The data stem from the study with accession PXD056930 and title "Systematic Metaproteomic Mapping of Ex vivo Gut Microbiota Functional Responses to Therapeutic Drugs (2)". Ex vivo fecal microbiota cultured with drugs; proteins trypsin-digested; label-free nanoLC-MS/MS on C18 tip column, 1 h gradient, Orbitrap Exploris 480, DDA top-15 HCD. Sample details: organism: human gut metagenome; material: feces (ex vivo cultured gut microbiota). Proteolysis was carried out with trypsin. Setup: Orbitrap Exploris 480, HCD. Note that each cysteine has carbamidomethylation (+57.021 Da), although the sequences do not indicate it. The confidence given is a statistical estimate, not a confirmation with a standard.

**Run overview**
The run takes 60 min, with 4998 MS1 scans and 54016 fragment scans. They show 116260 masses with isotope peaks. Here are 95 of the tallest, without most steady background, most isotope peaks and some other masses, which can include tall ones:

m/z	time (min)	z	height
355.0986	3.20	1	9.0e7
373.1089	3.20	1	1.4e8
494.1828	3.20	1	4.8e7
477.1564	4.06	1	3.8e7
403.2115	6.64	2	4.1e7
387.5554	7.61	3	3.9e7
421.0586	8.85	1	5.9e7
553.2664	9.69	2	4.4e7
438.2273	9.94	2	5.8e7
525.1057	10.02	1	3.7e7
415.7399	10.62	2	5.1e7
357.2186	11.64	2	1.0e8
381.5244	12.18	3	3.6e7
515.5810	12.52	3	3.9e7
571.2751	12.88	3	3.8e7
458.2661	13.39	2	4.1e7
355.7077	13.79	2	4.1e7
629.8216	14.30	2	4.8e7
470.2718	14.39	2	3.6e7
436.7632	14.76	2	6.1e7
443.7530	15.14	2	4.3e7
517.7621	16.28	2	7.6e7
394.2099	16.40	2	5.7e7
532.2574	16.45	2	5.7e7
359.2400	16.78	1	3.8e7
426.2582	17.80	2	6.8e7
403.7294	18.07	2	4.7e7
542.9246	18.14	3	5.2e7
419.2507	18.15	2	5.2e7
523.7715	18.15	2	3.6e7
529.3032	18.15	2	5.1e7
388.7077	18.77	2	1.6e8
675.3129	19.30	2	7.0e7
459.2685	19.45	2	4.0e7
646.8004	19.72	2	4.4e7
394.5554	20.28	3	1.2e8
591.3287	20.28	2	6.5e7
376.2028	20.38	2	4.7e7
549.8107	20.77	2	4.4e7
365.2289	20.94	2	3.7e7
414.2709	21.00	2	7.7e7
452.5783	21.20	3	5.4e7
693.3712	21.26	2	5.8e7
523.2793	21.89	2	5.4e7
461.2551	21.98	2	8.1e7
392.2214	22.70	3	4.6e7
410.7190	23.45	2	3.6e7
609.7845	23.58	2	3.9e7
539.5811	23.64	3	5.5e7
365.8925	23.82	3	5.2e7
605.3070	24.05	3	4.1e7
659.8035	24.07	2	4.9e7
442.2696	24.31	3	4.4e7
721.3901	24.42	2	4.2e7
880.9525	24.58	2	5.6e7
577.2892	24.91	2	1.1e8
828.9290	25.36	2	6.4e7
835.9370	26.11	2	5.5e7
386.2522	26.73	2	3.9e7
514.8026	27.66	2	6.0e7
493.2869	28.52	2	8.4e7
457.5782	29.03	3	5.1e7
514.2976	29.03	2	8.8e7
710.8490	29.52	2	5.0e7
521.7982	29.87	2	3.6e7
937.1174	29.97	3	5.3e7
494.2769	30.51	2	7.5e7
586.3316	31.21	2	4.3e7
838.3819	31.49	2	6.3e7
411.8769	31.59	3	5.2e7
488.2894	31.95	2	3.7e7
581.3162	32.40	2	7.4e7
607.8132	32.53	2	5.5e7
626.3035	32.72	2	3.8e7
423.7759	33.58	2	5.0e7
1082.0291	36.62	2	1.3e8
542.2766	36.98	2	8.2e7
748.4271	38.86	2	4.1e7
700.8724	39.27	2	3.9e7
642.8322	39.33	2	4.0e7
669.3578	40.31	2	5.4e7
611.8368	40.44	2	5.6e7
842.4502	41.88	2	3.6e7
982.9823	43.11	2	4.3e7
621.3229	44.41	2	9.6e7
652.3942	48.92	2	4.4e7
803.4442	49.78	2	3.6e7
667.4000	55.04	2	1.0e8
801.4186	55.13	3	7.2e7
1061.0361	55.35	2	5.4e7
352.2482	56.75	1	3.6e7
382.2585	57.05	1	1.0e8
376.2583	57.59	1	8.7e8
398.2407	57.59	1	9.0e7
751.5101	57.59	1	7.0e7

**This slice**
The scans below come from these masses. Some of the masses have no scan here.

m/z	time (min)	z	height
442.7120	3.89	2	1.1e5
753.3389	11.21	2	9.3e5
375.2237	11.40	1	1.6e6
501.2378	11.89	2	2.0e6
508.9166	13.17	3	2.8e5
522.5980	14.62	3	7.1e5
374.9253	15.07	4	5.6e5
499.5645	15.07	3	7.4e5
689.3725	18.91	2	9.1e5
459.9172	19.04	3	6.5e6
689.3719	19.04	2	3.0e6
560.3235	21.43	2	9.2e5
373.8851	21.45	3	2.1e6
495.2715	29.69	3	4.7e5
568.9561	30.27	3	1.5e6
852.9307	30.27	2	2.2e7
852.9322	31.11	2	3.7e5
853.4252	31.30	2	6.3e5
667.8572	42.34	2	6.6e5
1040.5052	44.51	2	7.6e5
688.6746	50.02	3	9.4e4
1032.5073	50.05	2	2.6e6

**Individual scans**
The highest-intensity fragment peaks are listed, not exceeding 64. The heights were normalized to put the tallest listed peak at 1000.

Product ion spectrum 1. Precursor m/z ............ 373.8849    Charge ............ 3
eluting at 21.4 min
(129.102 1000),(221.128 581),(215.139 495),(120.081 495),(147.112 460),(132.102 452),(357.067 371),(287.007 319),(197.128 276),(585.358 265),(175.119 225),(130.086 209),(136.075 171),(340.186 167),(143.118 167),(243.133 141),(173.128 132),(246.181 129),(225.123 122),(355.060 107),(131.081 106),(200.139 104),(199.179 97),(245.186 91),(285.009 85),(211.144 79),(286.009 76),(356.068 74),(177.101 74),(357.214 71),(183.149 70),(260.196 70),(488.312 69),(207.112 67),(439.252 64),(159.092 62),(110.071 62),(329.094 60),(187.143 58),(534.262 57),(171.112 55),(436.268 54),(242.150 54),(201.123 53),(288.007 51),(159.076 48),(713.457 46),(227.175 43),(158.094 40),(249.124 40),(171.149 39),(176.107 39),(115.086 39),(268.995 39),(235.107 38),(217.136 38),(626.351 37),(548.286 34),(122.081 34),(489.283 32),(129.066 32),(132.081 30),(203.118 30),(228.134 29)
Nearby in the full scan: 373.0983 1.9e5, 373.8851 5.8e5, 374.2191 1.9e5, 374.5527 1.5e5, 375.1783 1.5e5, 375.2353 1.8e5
Fragment annotation:
  129.102 y1-H2O
  221.128 a2
  120.081 Imm-F
  147.112 y1
  585.358 y5
  130.086 y1-NH3
  340.186 PLE internal
  246.181 y2
  357.214 y3-H2O
  488.312 y4
  436.268 y8(2+)
  713.457 y6
  249.124 b2
Ranked matches:
1. TFSAKPLEVK, 0.99

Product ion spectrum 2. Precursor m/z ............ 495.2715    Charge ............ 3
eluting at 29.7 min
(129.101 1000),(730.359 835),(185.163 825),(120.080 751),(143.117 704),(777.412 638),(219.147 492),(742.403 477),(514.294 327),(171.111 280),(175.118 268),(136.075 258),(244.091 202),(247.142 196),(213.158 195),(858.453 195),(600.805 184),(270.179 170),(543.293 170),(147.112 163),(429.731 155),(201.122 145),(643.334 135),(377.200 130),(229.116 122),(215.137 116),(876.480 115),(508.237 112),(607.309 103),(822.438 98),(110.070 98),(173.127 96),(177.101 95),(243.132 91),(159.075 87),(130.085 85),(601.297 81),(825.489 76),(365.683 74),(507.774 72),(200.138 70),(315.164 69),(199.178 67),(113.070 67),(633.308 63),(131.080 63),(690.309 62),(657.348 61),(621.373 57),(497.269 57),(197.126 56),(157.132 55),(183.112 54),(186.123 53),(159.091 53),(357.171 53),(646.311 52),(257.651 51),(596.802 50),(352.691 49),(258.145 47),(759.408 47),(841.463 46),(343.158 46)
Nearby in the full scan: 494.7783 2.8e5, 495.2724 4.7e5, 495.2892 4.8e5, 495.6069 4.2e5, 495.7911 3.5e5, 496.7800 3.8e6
Fragment annotation:
  730.359 y7
  143.117 a2
  742.403 precursor(2+)
  171.111 b2
  175.118 y1
  244.091 DAG internal
  858.453 y8
  600.805 y12(2+)
  543.293 y11(2+)
  429.731 y8(2+)
  365.683 y7(2+)
  507.774 y10(2+)
  633.308 y6
  657.348 y13(2+)
  357.171 y7-NH3(2+)
  343.158 DAGV internal
Ranked matches:
1. GLLDAGVKPCGLGAR, 0.95

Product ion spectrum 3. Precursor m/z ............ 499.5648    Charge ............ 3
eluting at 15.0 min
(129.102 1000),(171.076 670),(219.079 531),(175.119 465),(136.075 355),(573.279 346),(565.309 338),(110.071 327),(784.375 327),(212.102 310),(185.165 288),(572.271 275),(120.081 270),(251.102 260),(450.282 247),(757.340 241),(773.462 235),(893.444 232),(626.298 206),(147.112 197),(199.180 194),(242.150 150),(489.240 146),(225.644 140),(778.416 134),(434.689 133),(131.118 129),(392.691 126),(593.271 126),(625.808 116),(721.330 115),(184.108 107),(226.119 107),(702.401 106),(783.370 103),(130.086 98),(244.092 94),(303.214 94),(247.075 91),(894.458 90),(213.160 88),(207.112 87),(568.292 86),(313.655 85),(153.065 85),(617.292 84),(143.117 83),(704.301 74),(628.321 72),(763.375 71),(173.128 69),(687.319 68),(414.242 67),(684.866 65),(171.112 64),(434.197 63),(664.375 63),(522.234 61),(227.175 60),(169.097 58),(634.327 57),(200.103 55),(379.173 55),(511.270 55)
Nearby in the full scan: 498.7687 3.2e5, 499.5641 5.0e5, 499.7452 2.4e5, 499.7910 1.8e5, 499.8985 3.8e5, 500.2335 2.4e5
Fragment annotation:
  219.079 a2
  175.119 y1
  565.309 y4
  120.081 Imm-F
  450.282 y3
  893.444 y7
  225.644 y3(2+)
  778.416 y6
  625.808 y10(2+)
  303.214 y2
  247.075 b2
  568.292 y9(2+)
  617.292 y10-NH3(2+)
  664.375 y5
  511.270 y8(2+)
Ranked matches:
1. DMDNKDNVDFKR, 0.99

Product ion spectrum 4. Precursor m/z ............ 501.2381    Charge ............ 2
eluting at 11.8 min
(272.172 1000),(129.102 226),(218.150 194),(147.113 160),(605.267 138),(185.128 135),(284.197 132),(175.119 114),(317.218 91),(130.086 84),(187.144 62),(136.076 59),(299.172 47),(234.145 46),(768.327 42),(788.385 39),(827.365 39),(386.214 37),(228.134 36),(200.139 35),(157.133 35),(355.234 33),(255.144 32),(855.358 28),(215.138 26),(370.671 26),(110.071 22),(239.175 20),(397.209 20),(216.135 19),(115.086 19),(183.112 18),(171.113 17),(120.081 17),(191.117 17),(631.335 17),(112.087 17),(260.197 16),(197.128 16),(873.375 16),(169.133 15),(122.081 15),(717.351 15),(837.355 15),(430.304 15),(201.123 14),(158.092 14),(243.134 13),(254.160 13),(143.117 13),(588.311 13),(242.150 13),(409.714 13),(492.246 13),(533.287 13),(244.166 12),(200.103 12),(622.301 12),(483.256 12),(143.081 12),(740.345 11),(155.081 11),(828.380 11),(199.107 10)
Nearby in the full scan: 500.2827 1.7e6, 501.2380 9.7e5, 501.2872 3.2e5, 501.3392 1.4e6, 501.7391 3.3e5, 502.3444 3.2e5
Fragment annotation:
  129.102 y1-H2O
  147.113 y1
  605.267 b5
  130.086 y1-NH3
  136.076 Imm-Y
  234.145 y2
  768.327 b6
  827.365 a7
  855.358 b7
  397.209 y3
  216.135 y2-H2O
  120.081 Imm-F
  191.117 a2
  112.087 Imm-R-NH3
  837.355 b7-H2O
Ranked matches:
1. AFRDDYSK, 0.90

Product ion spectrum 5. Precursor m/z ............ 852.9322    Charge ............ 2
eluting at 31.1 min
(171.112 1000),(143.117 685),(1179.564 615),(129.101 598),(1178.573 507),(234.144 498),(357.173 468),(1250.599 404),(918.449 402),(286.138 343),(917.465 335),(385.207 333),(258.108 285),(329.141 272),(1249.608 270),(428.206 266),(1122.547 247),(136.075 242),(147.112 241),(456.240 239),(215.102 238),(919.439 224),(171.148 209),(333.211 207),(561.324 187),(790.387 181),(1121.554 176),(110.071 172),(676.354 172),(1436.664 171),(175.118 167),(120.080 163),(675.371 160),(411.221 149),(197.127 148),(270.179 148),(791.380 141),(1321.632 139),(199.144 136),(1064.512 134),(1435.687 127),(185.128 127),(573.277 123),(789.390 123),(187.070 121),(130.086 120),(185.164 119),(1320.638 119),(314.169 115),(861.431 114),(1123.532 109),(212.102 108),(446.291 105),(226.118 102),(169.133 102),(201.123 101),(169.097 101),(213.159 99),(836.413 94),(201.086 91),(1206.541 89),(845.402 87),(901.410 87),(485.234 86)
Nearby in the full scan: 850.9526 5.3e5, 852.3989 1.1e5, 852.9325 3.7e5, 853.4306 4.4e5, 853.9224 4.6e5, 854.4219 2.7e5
Fragment annotation:
  171.112 b2
  143.117 a2
  129.101 y1-H2O
  1178.573 y12
  234.144 y2
  357.173 VDAA internal
  286.138 VDA internal
  917.465 y9
  385.207 b4
  258.108 DAA internal
  1249.608 y13
  147.112 y1
  456.240 b5
  215.102 VD internal
  171.148 VV-CO internal
  333.211 y3
  561.324 y5
  1121.554 y11
  120.080 Imm-F
  675.371 y6
  270.179 b3
  1321.632 y14 13C
  199.144 VV internal
  1064.512 y10
  1435.687 y15
  789.390 y7
  187.070 DA internal
  130.086 y1-NH3
  185.164 LV-CO internal
  1320.638 y14
  314.169 VVD internal
  446.291 y4
  213.159 LV internal
  845.402 b10
Ranked matches:
1. AVVDAAGGFGANNDLVSK, 0.99

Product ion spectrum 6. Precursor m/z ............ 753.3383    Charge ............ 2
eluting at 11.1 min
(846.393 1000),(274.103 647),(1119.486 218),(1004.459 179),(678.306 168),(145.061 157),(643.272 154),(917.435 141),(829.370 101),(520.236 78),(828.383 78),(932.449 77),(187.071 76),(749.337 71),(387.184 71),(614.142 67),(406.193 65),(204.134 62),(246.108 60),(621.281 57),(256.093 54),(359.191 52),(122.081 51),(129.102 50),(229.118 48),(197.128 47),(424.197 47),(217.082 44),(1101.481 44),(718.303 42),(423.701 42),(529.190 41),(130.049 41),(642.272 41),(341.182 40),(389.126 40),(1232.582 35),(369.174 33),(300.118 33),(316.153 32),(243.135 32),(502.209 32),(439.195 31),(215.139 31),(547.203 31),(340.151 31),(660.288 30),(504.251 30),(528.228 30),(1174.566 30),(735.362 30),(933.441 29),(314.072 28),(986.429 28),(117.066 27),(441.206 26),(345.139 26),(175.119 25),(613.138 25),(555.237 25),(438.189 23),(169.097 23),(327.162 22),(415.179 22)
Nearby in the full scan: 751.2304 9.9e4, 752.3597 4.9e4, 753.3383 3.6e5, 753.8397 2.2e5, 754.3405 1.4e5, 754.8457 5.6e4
Fragment annotation:
  846.393 y9
  274.103 b3
  1119.486 y12
  1004.459 y11
  678.306 y7
  145.061 b2
  917.435 y10
  829.370 y9-NH3
  520.236 y5
  828.383 b9
  187.071 GE internal
  749.337 y8
  387.184 b4
  406.193 y4
  204.134 y2
  246.108 a3
  621.281 y6
  256.093 b3-H2O
  359.191 a4
  129.102 y1-H2O
  229.118 ID internal
  1101.481 y12-H2O
  423.701 y9(2+)
  642.272 b7-H2O
  1232.582 y13
  369.174 b4-H2O
  243.135 EI internal
  502.209 b5
  215.139 EI-CO internal
  660.288 b7
  986.429 b11
  117.066 a2
  441.206 PAGTN internal
  169.097 AP internal
  415.179 GEID internal
Ranked matches:
1. SGEIDSAPAGTNSDGK, 0.99

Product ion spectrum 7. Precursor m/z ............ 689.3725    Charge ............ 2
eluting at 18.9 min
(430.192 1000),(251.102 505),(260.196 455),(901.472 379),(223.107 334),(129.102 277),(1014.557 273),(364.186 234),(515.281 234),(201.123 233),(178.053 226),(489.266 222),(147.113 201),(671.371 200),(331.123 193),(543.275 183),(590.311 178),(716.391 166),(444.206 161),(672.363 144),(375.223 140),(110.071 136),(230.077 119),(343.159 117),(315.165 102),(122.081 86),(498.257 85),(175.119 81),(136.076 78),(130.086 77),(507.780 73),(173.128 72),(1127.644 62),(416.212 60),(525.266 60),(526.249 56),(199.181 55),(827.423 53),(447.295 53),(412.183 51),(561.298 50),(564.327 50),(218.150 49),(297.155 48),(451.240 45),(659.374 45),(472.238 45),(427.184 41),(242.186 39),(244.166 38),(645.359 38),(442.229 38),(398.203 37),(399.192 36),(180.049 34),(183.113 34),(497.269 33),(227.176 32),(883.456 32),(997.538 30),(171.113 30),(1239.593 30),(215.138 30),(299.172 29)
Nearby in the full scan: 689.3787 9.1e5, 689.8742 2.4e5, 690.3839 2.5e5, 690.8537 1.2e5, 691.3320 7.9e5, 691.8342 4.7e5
Fragment annotation:
  251.102 b2
  901.472 y9
  223.107 a2
  129.102 y1-H2O
  1014.557 y10
  364.186 b3
  201.123 y2-NH3
  147.113 y1
  716.391 y7
  136.076 Imm-Y
  130.086 y1-NH3
  507.780 y10(2+)
  1127.644 y11
  416.212 DKTA internal
  827.423 y8-NH3
  447.295 y4
  564.327 y11(2+)
  218.150 y2
  451.240 y9(2+)
  659.374 y6
  442.229 y9-H2O(2+)
  398.203 GPDK internal
  883.456 y9-H2O
  997.538 y10-NH3
  299.172 LGQ internal
Ranked matches:
1. SYILGQGPDKTAK, 0.99

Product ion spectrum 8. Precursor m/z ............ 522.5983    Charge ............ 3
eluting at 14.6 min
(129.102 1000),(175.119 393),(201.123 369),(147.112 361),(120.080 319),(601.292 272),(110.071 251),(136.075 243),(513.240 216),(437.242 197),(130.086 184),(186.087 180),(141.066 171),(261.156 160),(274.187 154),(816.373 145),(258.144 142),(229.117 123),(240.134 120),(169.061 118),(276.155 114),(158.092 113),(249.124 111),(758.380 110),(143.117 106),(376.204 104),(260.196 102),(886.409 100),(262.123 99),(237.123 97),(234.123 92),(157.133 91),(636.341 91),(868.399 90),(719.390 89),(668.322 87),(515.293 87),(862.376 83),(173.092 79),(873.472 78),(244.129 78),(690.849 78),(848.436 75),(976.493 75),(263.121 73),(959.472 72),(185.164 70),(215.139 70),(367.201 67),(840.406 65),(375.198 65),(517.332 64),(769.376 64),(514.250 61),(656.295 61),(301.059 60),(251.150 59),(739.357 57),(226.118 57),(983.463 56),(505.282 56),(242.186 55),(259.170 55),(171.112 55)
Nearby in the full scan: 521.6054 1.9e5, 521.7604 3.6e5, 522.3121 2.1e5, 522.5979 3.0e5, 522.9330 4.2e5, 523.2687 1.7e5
Fragment annotation:
  129.102 y1-H2O
  147.112 y1
  120.080 Imm-F
  130.086 y1-NH3
  186.087 b2
  258.144 y2-H2O
  169.061 b2-NH3
  276.155 y2
  158.092 a2
  719.390 y6
  690.849 y11(2+)
  848.436 y7
  976.493 y8
  959.472 y8-NH3
  517.332 y4
  739.357 y12-NH3(2+)
  259.170 y4(2+)
Ranked matches:
1. ANFEKQESDLKEK, 0.99

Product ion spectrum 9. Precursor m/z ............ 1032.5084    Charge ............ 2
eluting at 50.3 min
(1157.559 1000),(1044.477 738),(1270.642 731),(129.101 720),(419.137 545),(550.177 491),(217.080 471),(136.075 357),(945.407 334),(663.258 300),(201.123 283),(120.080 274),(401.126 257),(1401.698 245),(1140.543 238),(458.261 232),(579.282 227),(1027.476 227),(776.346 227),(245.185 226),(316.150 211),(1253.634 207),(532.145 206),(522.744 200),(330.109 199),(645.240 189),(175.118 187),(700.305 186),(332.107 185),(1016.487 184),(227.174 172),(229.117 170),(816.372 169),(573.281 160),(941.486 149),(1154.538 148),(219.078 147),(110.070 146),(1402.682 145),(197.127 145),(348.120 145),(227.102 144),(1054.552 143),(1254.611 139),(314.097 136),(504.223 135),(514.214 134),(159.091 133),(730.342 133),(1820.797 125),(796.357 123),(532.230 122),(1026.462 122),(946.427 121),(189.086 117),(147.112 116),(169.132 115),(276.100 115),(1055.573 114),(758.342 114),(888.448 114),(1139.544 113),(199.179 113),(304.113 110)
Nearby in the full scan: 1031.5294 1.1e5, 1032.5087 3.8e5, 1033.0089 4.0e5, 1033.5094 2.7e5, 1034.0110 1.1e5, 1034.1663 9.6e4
Fragment annotation:
  1157.559 b10
  1044.477 b9
  1270.642 b11
  419.137 SESD internal
  217.080 b2
  945.407 b8
  201.123 ID-CO internal
  1401.698 b12
  1140.543 b10-NH3
  458.261 b4
  579.282 b10(2+)
  776.346 y7-H2O
  245.185 y2
  316.150 SDI internal
  1253.634 b11-NH3
  522.744 b9(2+)
  330.109 MSE-H2O internal
  332.107 ESD internal
  1016.487 a9
  227.174 y2-H2O
  229.117 ID internal
  816.372 b7
  573.281 b5
  219.078 MS internal
  348.120 MSE internal
  314.097 ESD-H2O internal
  1026.462 b9-H2O
  189.086 a2
  1139.544 b10-H2O
  304.113 SES internal
Ranked matches:
1. SEKIDNEEVLIMSESDIL, 0.99

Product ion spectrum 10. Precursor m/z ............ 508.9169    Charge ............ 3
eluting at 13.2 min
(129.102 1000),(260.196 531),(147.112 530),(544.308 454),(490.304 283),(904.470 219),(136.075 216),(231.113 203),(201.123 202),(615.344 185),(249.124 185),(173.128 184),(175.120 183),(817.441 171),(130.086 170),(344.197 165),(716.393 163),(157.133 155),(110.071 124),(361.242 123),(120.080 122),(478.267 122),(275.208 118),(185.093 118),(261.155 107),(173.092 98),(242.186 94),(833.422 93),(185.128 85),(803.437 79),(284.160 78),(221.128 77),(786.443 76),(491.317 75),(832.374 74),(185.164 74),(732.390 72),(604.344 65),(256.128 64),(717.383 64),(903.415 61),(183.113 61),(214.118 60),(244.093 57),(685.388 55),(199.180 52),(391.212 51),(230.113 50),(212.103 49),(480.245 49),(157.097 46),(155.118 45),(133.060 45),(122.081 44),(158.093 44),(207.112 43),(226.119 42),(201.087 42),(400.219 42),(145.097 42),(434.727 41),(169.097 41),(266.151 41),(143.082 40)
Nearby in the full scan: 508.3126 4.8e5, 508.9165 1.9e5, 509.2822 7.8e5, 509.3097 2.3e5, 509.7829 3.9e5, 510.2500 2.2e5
Fragment annotation:
  129.102 y1-H2O
  147.112 y1
  136.075 Imm-Y
  130.086 y1-NH3
  478.267 y4
Ranked matches:
1. MDQTAETAAKPAYK, 0.60

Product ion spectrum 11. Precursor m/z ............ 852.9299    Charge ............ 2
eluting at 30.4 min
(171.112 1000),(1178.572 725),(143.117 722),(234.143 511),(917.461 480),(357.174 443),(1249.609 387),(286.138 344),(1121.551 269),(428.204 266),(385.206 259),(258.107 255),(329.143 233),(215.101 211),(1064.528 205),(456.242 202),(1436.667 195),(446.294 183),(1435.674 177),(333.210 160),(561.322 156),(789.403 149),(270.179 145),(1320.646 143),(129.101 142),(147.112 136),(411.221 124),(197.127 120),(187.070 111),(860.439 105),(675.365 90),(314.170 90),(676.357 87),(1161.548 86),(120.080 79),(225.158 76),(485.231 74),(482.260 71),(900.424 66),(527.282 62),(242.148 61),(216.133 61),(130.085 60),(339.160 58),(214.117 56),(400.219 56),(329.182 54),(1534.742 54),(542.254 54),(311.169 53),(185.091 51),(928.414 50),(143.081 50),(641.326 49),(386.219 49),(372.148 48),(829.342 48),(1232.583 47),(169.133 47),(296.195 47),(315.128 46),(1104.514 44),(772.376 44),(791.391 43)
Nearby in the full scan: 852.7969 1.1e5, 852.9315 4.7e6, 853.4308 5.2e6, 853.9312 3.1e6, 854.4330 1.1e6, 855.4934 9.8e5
Same precursor as scan 5. Recurring here: scan 5's y7, y9, y10, y11, y12, y13, y14 and y15.
Fragment annotation:
  171.112 b2
  1178.572 y12
  143.117 a2
  234.143 y2
  917.461 y9
  357.174 VDAA internal
  1249.609 y13
  286.138 VDA internal
  1121.551 y11
  385.206 b4
  258.107 DAA internal
  215.101 VD internal
  1064.528 y10
  456.242 b5
  1436.667 y15 13C
  446.294 y4
  1435.674 y15
  333.210 y3
  561.322 y5
  789.403 y7
  270.179 b3
  1320.646 y14
  129.101 y1-H2O
  147.112 y1
  187.070 DA internal
  860.439 y8
  675.365 y6
  314.170 VVD internal
  1161.548 y12-NH3
  120.080 Imm-F
  527.282 b6
  216.133 y2-H2O
  130.085 y1-NH3
  1534.742 y16
  143.081 AA internal
  641.326 b8
  1232.583 y13-NH3
  315.128 DAAG internal
  1104.514 y11-NH3
  772.376 y7-NH3
Ranked matches:
1. AVVDAAGGFGANNDLVSK, 0.99

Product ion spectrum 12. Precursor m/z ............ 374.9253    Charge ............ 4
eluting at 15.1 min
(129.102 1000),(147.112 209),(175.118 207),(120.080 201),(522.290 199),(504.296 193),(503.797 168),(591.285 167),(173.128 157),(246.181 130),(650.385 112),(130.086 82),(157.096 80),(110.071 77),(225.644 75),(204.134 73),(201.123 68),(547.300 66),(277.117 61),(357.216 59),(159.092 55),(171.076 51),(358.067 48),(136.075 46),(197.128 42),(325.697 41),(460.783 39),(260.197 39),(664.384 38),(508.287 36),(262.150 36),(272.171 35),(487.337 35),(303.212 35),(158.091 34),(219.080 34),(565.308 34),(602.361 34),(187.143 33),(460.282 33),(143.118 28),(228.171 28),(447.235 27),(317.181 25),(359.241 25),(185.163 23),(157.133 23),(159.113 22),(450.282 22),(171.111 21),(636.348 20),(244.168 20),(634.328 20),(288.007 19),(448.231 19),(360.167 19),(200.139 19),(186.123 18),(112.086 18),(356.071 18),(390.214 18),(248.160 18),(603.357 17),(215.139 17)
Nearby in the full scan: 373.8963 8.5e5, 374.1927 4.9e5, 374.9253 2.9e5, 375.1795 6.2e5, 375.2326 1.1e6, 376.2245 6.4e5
The same neutral mass as scan 3, at another charge and at about the same time. Recurring here: scan 3's y1, y2, y3, y3(2+), y4 and y5.
Fragment annotation:
  175.118 y1
  120.080 Imm-F
  225.644 y3(2+)
  547.300 y4-H2O
  664.384 y5
  303.212 y2
  158.091 y1-NH3
  219.080 a2
  565.308 y4
  450.282 y3
  112.086 Imm-R-NH3
Ranked matches:
1. DMDNKDNVDFKR, 0.99

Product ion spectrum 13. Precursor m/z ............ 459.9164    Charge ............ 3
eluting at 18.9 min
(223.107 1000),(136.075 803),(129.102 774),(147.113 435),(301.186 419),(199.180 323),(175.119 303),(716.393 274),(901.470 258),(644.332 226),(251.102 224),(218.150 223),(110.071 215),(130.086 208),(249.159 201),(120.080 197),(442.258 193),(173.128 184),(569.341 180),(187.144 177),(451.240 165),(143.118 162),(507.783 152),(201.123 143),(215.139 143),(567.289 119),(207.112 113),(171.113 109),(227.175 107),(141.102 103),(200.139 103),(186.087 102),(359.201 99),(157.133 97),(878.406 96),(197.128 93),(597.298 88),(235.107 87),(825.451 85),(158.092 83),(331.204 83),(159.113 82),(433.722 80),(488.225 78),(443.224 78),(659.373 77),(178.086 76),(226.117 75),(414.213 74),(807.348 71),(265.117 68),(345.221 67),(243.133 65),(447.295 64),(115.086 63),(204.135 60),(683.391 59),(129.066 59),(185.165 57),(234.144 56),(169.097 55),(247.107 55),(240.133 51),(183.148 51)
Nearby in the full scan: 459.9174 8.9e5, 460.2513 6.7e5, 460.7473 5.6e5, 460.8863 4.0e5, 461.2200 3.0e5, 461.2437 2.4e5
The same neutral mass as scan 7, at another charge and at about the same time. The peaks in common include scan 7's y1, y2, y4, y6, y7, y9, y9(2+) and y10(2+).
Fragment annotation:
  223.107 a2
  136.075 Imm-Y
  129.102 y1-H2O
  147.113 y1
  301.186 y3-H2O
  199.180 IL-CO internal
  716.393 y7
  901.470 y9
  251.102 b2
  218.150 y2
  130.086 y1-NH3
  451.240 y9(2+)
  143.118 LG-CO internal
  507.783 y10(2+)
  201.123 y2-NH3
  171.113 LG internal
  227.175 IL internal
  200.139 y2-H2O
  186.087 GQ internal
  158.092 GQ-CO internal
  659.373 y6
  414.213 y8-NH3(2+)
  447.295 y4
Ranked matches:
1. SYILGQGPDKTAK, 0.99

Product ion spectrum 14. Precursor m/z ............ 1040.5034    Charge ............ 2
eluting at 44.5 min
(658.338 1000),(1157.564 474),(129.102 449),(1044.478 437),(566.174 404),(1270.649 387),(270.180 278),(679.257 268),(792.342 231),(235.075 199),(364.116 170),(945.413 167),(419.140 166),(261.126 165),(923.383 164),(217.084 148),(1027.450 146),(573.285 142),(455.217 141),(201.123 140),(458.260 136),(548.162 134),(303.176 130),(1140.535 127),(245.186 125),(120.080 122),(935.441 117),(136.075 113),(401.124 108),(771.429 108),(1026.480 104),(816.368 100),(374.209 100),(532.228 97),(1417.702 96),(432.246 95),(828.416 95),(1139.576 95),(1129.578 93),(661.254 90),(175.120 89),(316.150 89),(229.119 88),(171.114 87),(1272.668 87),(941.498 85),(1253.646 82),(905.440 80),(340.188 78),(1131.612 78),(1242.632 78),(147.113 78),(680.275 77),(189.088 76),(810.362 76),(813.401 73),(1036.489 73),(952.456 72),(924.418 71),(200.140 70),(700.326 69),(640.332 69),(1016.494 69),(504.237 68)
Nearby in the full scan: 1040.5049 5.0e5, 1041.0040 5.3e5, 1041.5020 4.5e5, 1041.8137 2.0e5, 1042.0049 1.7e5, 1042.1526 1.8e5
Relative to scan 9, the neutral mass is about 15.99 Da heavier. Recurring here: scan 9's b4, b5, b7, b8, b9, b10, b11 and y2. Moved by the same mass: scan 9's b12 to 1417.702.
Fragment annotation:
  1157.564 b10
  1044.478 b9
  1270.649 b11
  792.342 y7-H2O
  364.116 M(+15.99)SE internal
  945.413 b8
  419.140 SESD internal
  217.084 b2
  1027.450 b9-NH3
  573.285 b5
  458.260 b4
  1140.535 b10-NH3
  245.186 y2
  1026.480 b9-H2O
  816.368 b7
  374.209 LIM(+15.99) internal
  1417.702 b12
  316.150 SDI internal
  905.440 y8-H2O
  189.088 a2
  810.362 y7
  1016.494 a9
Ranked matches:
1. SEKIDNEEVLIM(+15.99)SESDIL, 0.99

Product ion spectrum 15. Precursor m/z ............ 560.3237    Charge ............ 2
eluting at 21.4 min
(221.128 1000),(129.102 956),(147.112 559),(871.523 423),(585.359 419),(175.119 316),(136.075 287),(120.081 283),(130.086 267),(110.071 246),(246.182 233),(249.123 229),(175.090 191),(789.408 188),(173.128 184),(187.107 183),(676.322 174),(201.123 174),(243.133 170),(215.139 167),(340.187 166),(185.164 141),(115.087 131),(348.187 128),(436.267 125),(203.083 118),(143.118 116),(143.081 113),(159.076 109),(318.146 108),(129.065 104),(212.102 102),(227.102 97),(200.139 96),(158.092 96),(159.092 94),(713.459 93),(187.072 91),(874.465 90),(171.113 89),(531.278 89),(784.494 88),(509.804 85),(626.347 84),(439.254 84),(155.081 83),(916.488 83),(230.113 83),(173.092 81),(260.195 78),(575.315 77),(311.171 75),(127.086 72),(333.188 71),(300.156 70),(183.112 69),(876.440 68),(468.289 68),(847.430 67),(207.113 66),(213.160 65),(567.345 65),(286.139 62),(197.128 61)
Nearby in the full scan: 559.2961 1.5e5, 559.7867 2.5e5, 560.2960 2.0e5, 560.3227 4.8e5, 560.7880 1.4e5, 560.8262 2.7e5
Same neutral mass as scan 1, at another charge and at about the same time. The peaks in common include that scan's b2, y1, y2, y5, y6 and y8(2+).
Fragment annotation:
  221.128 a2
  129.102 y1-H2O
  147.112 y1
  871.523 y8
  585.359 y5
  120.081 Imm-F
  130.086 y1-NH3
  246.182 y2
  249.123 b2
  340.187 PLE internal
  436.267 y8(2+)
  318.146 b3-H2O
  713.459 y6
  874.465 b8
  784.494 y7
  509.804 y9(2+)
  439.254 PLEV internal
  567.345 y5-H2O
Ranked matches:
1. TFSAKPLEVK, 0.99

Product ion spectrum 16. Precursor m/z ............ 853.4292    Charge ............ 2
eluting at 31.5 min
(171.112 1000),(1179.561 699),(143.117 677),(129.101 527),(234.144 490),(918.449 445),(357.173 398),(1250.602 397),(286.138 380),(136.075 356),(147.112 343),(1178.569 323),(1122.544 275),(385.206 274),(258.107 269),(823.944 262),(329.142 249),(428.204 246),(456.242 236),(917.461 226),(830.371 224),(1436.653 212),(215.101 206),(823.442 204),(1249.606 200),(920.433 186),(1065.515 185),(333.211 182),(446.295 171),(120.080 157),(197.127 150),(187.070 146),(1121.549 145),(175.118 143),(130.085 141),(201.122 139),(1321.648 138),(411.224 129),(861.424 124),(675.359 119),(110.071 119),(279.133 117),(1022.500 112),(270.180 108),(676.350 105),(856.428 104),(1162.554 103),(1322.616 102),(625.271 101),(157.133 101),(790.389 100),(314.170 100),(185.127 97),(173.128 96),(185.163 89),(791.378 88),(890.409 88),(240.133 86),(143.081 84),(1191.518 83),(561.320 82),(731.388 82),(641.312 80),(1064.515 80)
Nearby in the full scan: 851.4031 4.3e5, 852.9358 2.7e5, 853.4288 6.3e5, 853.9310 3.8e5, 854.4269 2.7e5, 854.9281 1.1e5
Compared with scan 5, this peptide measures about 0.99 Da heavier. Shared peaks include scan 5's b3, b4, b5, y1, y2, y3, y4 and y5. Moved by the same mass: scan 5's y6 to 676.350, y7 to 790.389, y9 to 918.449, y10 to 1065.515, y11 to 1122.544.
Fragment annotation:
  171.112 b2
  1179.561 y12
  143.117 a2
  129.101 y1-H2O
  234.144 y2
  918.449 y9
  357.173 VDAA internal
  1250.602 y13
  286.138 VDA internal
  147.112 y1
  1122.544 y11
  385.206 b4
  258.107 DAA internal
  456.242 b5
  1436.653 y15
  215.101 VD internal
  1065.515 y10
  333.211 y3
  446.295 y4
  120.080 Imm-F
  187.070 DA internal
  130.085 y1-NH3
  861.424 y8
  270.180 b3
  676.350 y6
  790.389 y7
  314.170 VVD internal
  143.081 AA internal
  561.320 y5
Ranked matches:
1. AVVDAAGGFGANN(+0.98)DLVSK, 0.65
2. AVVDAAGGFGAN(+0.98)NDLVSK, 0.30
The fragments leave the site open.

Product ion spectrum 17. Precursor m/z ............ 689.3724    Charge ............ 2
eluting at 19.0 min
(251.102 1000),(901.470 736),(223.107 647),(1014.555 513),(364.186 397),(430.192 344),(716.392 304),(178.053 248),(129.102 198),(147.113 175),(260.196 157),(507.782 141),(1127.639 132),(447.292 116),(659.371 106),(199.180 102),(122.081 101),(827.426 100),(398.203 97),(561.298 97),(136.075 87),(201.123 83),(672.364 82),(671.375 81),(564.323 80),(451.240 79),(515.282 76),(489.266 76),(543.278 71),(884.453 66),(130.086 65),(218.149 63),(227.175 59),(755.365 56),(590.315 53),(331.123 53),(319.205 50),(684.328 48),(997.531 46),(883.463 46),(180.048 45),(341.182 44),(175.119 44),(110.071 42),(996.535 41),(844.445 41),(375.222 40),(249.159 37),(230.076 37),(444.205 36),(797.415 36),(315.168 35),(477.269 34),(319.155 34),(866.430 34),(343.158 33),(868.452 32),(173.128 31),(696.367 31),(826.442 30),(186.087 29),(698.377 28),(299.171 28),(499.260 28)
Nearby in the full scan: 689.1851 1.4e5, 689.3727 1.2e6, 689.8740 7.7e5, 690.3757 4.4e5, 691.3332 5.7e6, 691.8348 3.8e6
The same precursor as scan 7 and at about the same time. Recurring here: scan 7's y6, y7, y9, y9(2+), y10, y10(2+), y11 and y11(2+).
Fragment annotation:
  251.102 b2
  901.470 y9
  223.107 a2
  1014.555 y10
  364.186 b3
  716.392 y7
  129.102 y1-H2O
  147.113 y1
  507.782 y10(2+)
  1127.639 y11
  447.292 y4
  659.371 y6
  199.180 IL-CO internal
  827.426 y8-NH3
  398.203 GPDK internal
  136.075 Imm-Y
  201.123 y2-NH3
  564.323 y11(2+)
  451.240 y9(2+)
  884.453 y9-NH3
  130.086 y1-NH3
  218.149 y2
  227.175 IL internal
  997.531 y10-NH3
  883.463 y9-H2O
  341.182 PDK internal
  996.535 y10-H2O
  844.445 y8
  477.269 b4
  826.442 y8-H2O
  186.087 GQ internal
  698.377 y7-H2O
  299.171 LGQ internal
Ranked matches:
1. SYILGQGPDKTAK, 0.99

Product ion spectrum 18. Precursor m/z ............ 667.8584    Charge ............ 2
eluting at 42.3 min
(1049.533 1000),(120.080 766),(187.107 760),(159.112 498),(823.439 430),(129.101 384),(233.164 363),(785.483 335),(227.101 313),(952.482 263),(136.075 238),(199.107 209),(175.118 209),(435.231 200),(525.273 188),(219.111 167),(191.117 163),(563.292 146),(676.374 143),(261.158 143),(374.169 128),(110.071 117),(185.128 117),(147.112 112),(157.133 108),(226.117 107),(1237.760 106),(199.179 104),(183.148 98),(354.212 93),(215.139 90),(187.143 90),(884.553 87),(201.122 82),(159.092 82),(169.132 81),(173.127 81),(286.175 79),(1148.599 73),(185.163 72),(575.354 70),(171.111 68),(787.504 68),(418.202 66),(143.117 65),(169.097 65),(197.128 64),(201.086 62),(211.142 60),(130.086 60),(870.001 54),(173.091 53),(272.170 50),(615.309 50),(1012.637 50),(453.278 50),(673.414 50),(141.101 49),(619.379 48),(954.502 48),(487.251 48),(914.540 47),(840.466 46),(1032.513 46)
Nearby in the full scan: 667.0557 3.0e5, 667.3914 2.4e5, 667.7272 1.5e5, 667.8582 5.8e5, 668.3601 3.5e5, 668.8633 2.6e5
Fragment annotation:
  1049.533 y8
  120.080 Imm-F
  187.107 b2
  159.112 a2
  823.439 y6
  233.164 FL-CO internal
  227.101 PE internal
  952.482 y7
  136.075 Imm-Y
  199.107 PE-CO internal
  175.118 y1
  435.231 y3
  525.273 y8(2+)
  563.292 y4
  676.374 y5
  261.158 FL internal
  374.169 PEF internal
  226.117 QP internal
  169.132 VP-CO internal
  286.175 b3
  1148.599 y9
  418.202 y3-NH3
  169.097 b2-H2O
  197.128 VP internal
  615.309 PEFLQ internal
  487.251 PEFL internal
  1032.513 y8-NH3
Ranked matches:
1. SVVPEFLQPYR, 0.99

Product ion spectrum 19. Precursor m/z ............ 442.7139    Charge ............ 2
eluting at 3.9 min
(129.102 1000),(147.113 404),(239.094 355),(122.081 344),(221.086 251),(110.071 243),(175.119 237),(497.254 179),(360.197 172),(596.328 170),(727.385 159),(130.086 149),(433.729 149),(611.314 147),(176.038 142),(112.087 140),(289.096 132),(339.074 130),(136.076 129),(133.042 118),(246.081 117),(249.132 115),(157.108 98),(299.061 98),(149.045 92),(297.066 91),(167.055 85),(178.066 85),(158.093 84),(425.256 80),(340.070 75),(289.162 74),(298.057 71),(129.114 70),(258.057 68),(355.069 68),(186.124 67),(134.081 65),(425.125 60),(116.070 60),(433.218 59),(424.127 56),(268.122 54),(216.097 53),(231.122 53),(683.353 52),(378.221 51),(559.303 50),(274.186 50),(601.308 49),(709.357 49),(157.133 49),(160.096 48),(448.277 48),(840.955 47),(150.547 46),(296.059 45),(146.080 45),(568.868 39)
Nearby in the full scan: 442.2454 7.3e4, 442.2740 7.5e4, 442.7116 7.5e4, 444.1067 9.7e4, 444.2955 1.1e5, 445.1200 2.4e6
Fragment annotation:
  110.071 Imm-H
  175.119 y1
  497.254 y5
  360.197 y4
  596.328 y6
  112.087 Imm-R-NH3
  289.096 b2
  133.042 a1
  249.132 y5(2+)
  157.108 y1-H2O
  158.093 y1-NH3
  289.162 y3
  129.114 Imm-R
Ranked matches:
1. CQVHAGGR, 0.80

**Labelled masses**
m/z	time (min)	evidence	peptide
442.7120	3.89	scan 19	CQVHAGGR (uncertain)
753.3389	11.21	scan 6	SGEIDSAPAGTNSDGK
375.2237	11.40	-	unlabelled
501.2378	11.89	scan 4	AFRDDYSK
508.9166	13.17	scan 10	MDQTAETAAKPAYK (uncertain)
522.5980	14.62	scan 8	ANFEKQESDLKEK
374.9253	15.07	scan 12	DMDNKDNVDFKR
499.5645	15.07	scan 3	DMDNKDNVDFKR
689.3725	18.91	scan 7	SYILGQGPDKTAK
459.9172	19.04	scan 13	SYILGQGPDKTAK
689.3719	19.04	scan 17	SYILGQGPDKTAK
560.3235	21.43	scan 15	TFSAKPLEVK
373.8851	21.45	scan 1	TFSAKPLEVK
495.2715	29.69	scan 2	GLLDAGVKPCGLGAR
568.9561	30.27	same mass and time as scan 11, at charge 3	AVVDAAGGFGANNDLVSK
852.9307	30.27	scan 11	AVVDAAGGFGANNDLVSK
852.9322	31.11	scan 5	AVVDAAGGFGANNDLVSK
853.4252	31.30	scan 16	AVVDAAGGFGANN(+0.98)DLVSK (site uncertain)
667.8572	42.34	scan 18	SVVPEFLQPYR
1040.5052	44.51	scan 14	SEKIDNEEVLIM(+15.99)SESDIL
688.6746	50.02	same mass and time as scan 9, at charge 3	SEKIDNEEVLIMSESDIL
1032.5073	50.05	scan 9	SEKIDNEEVLIMSESDIL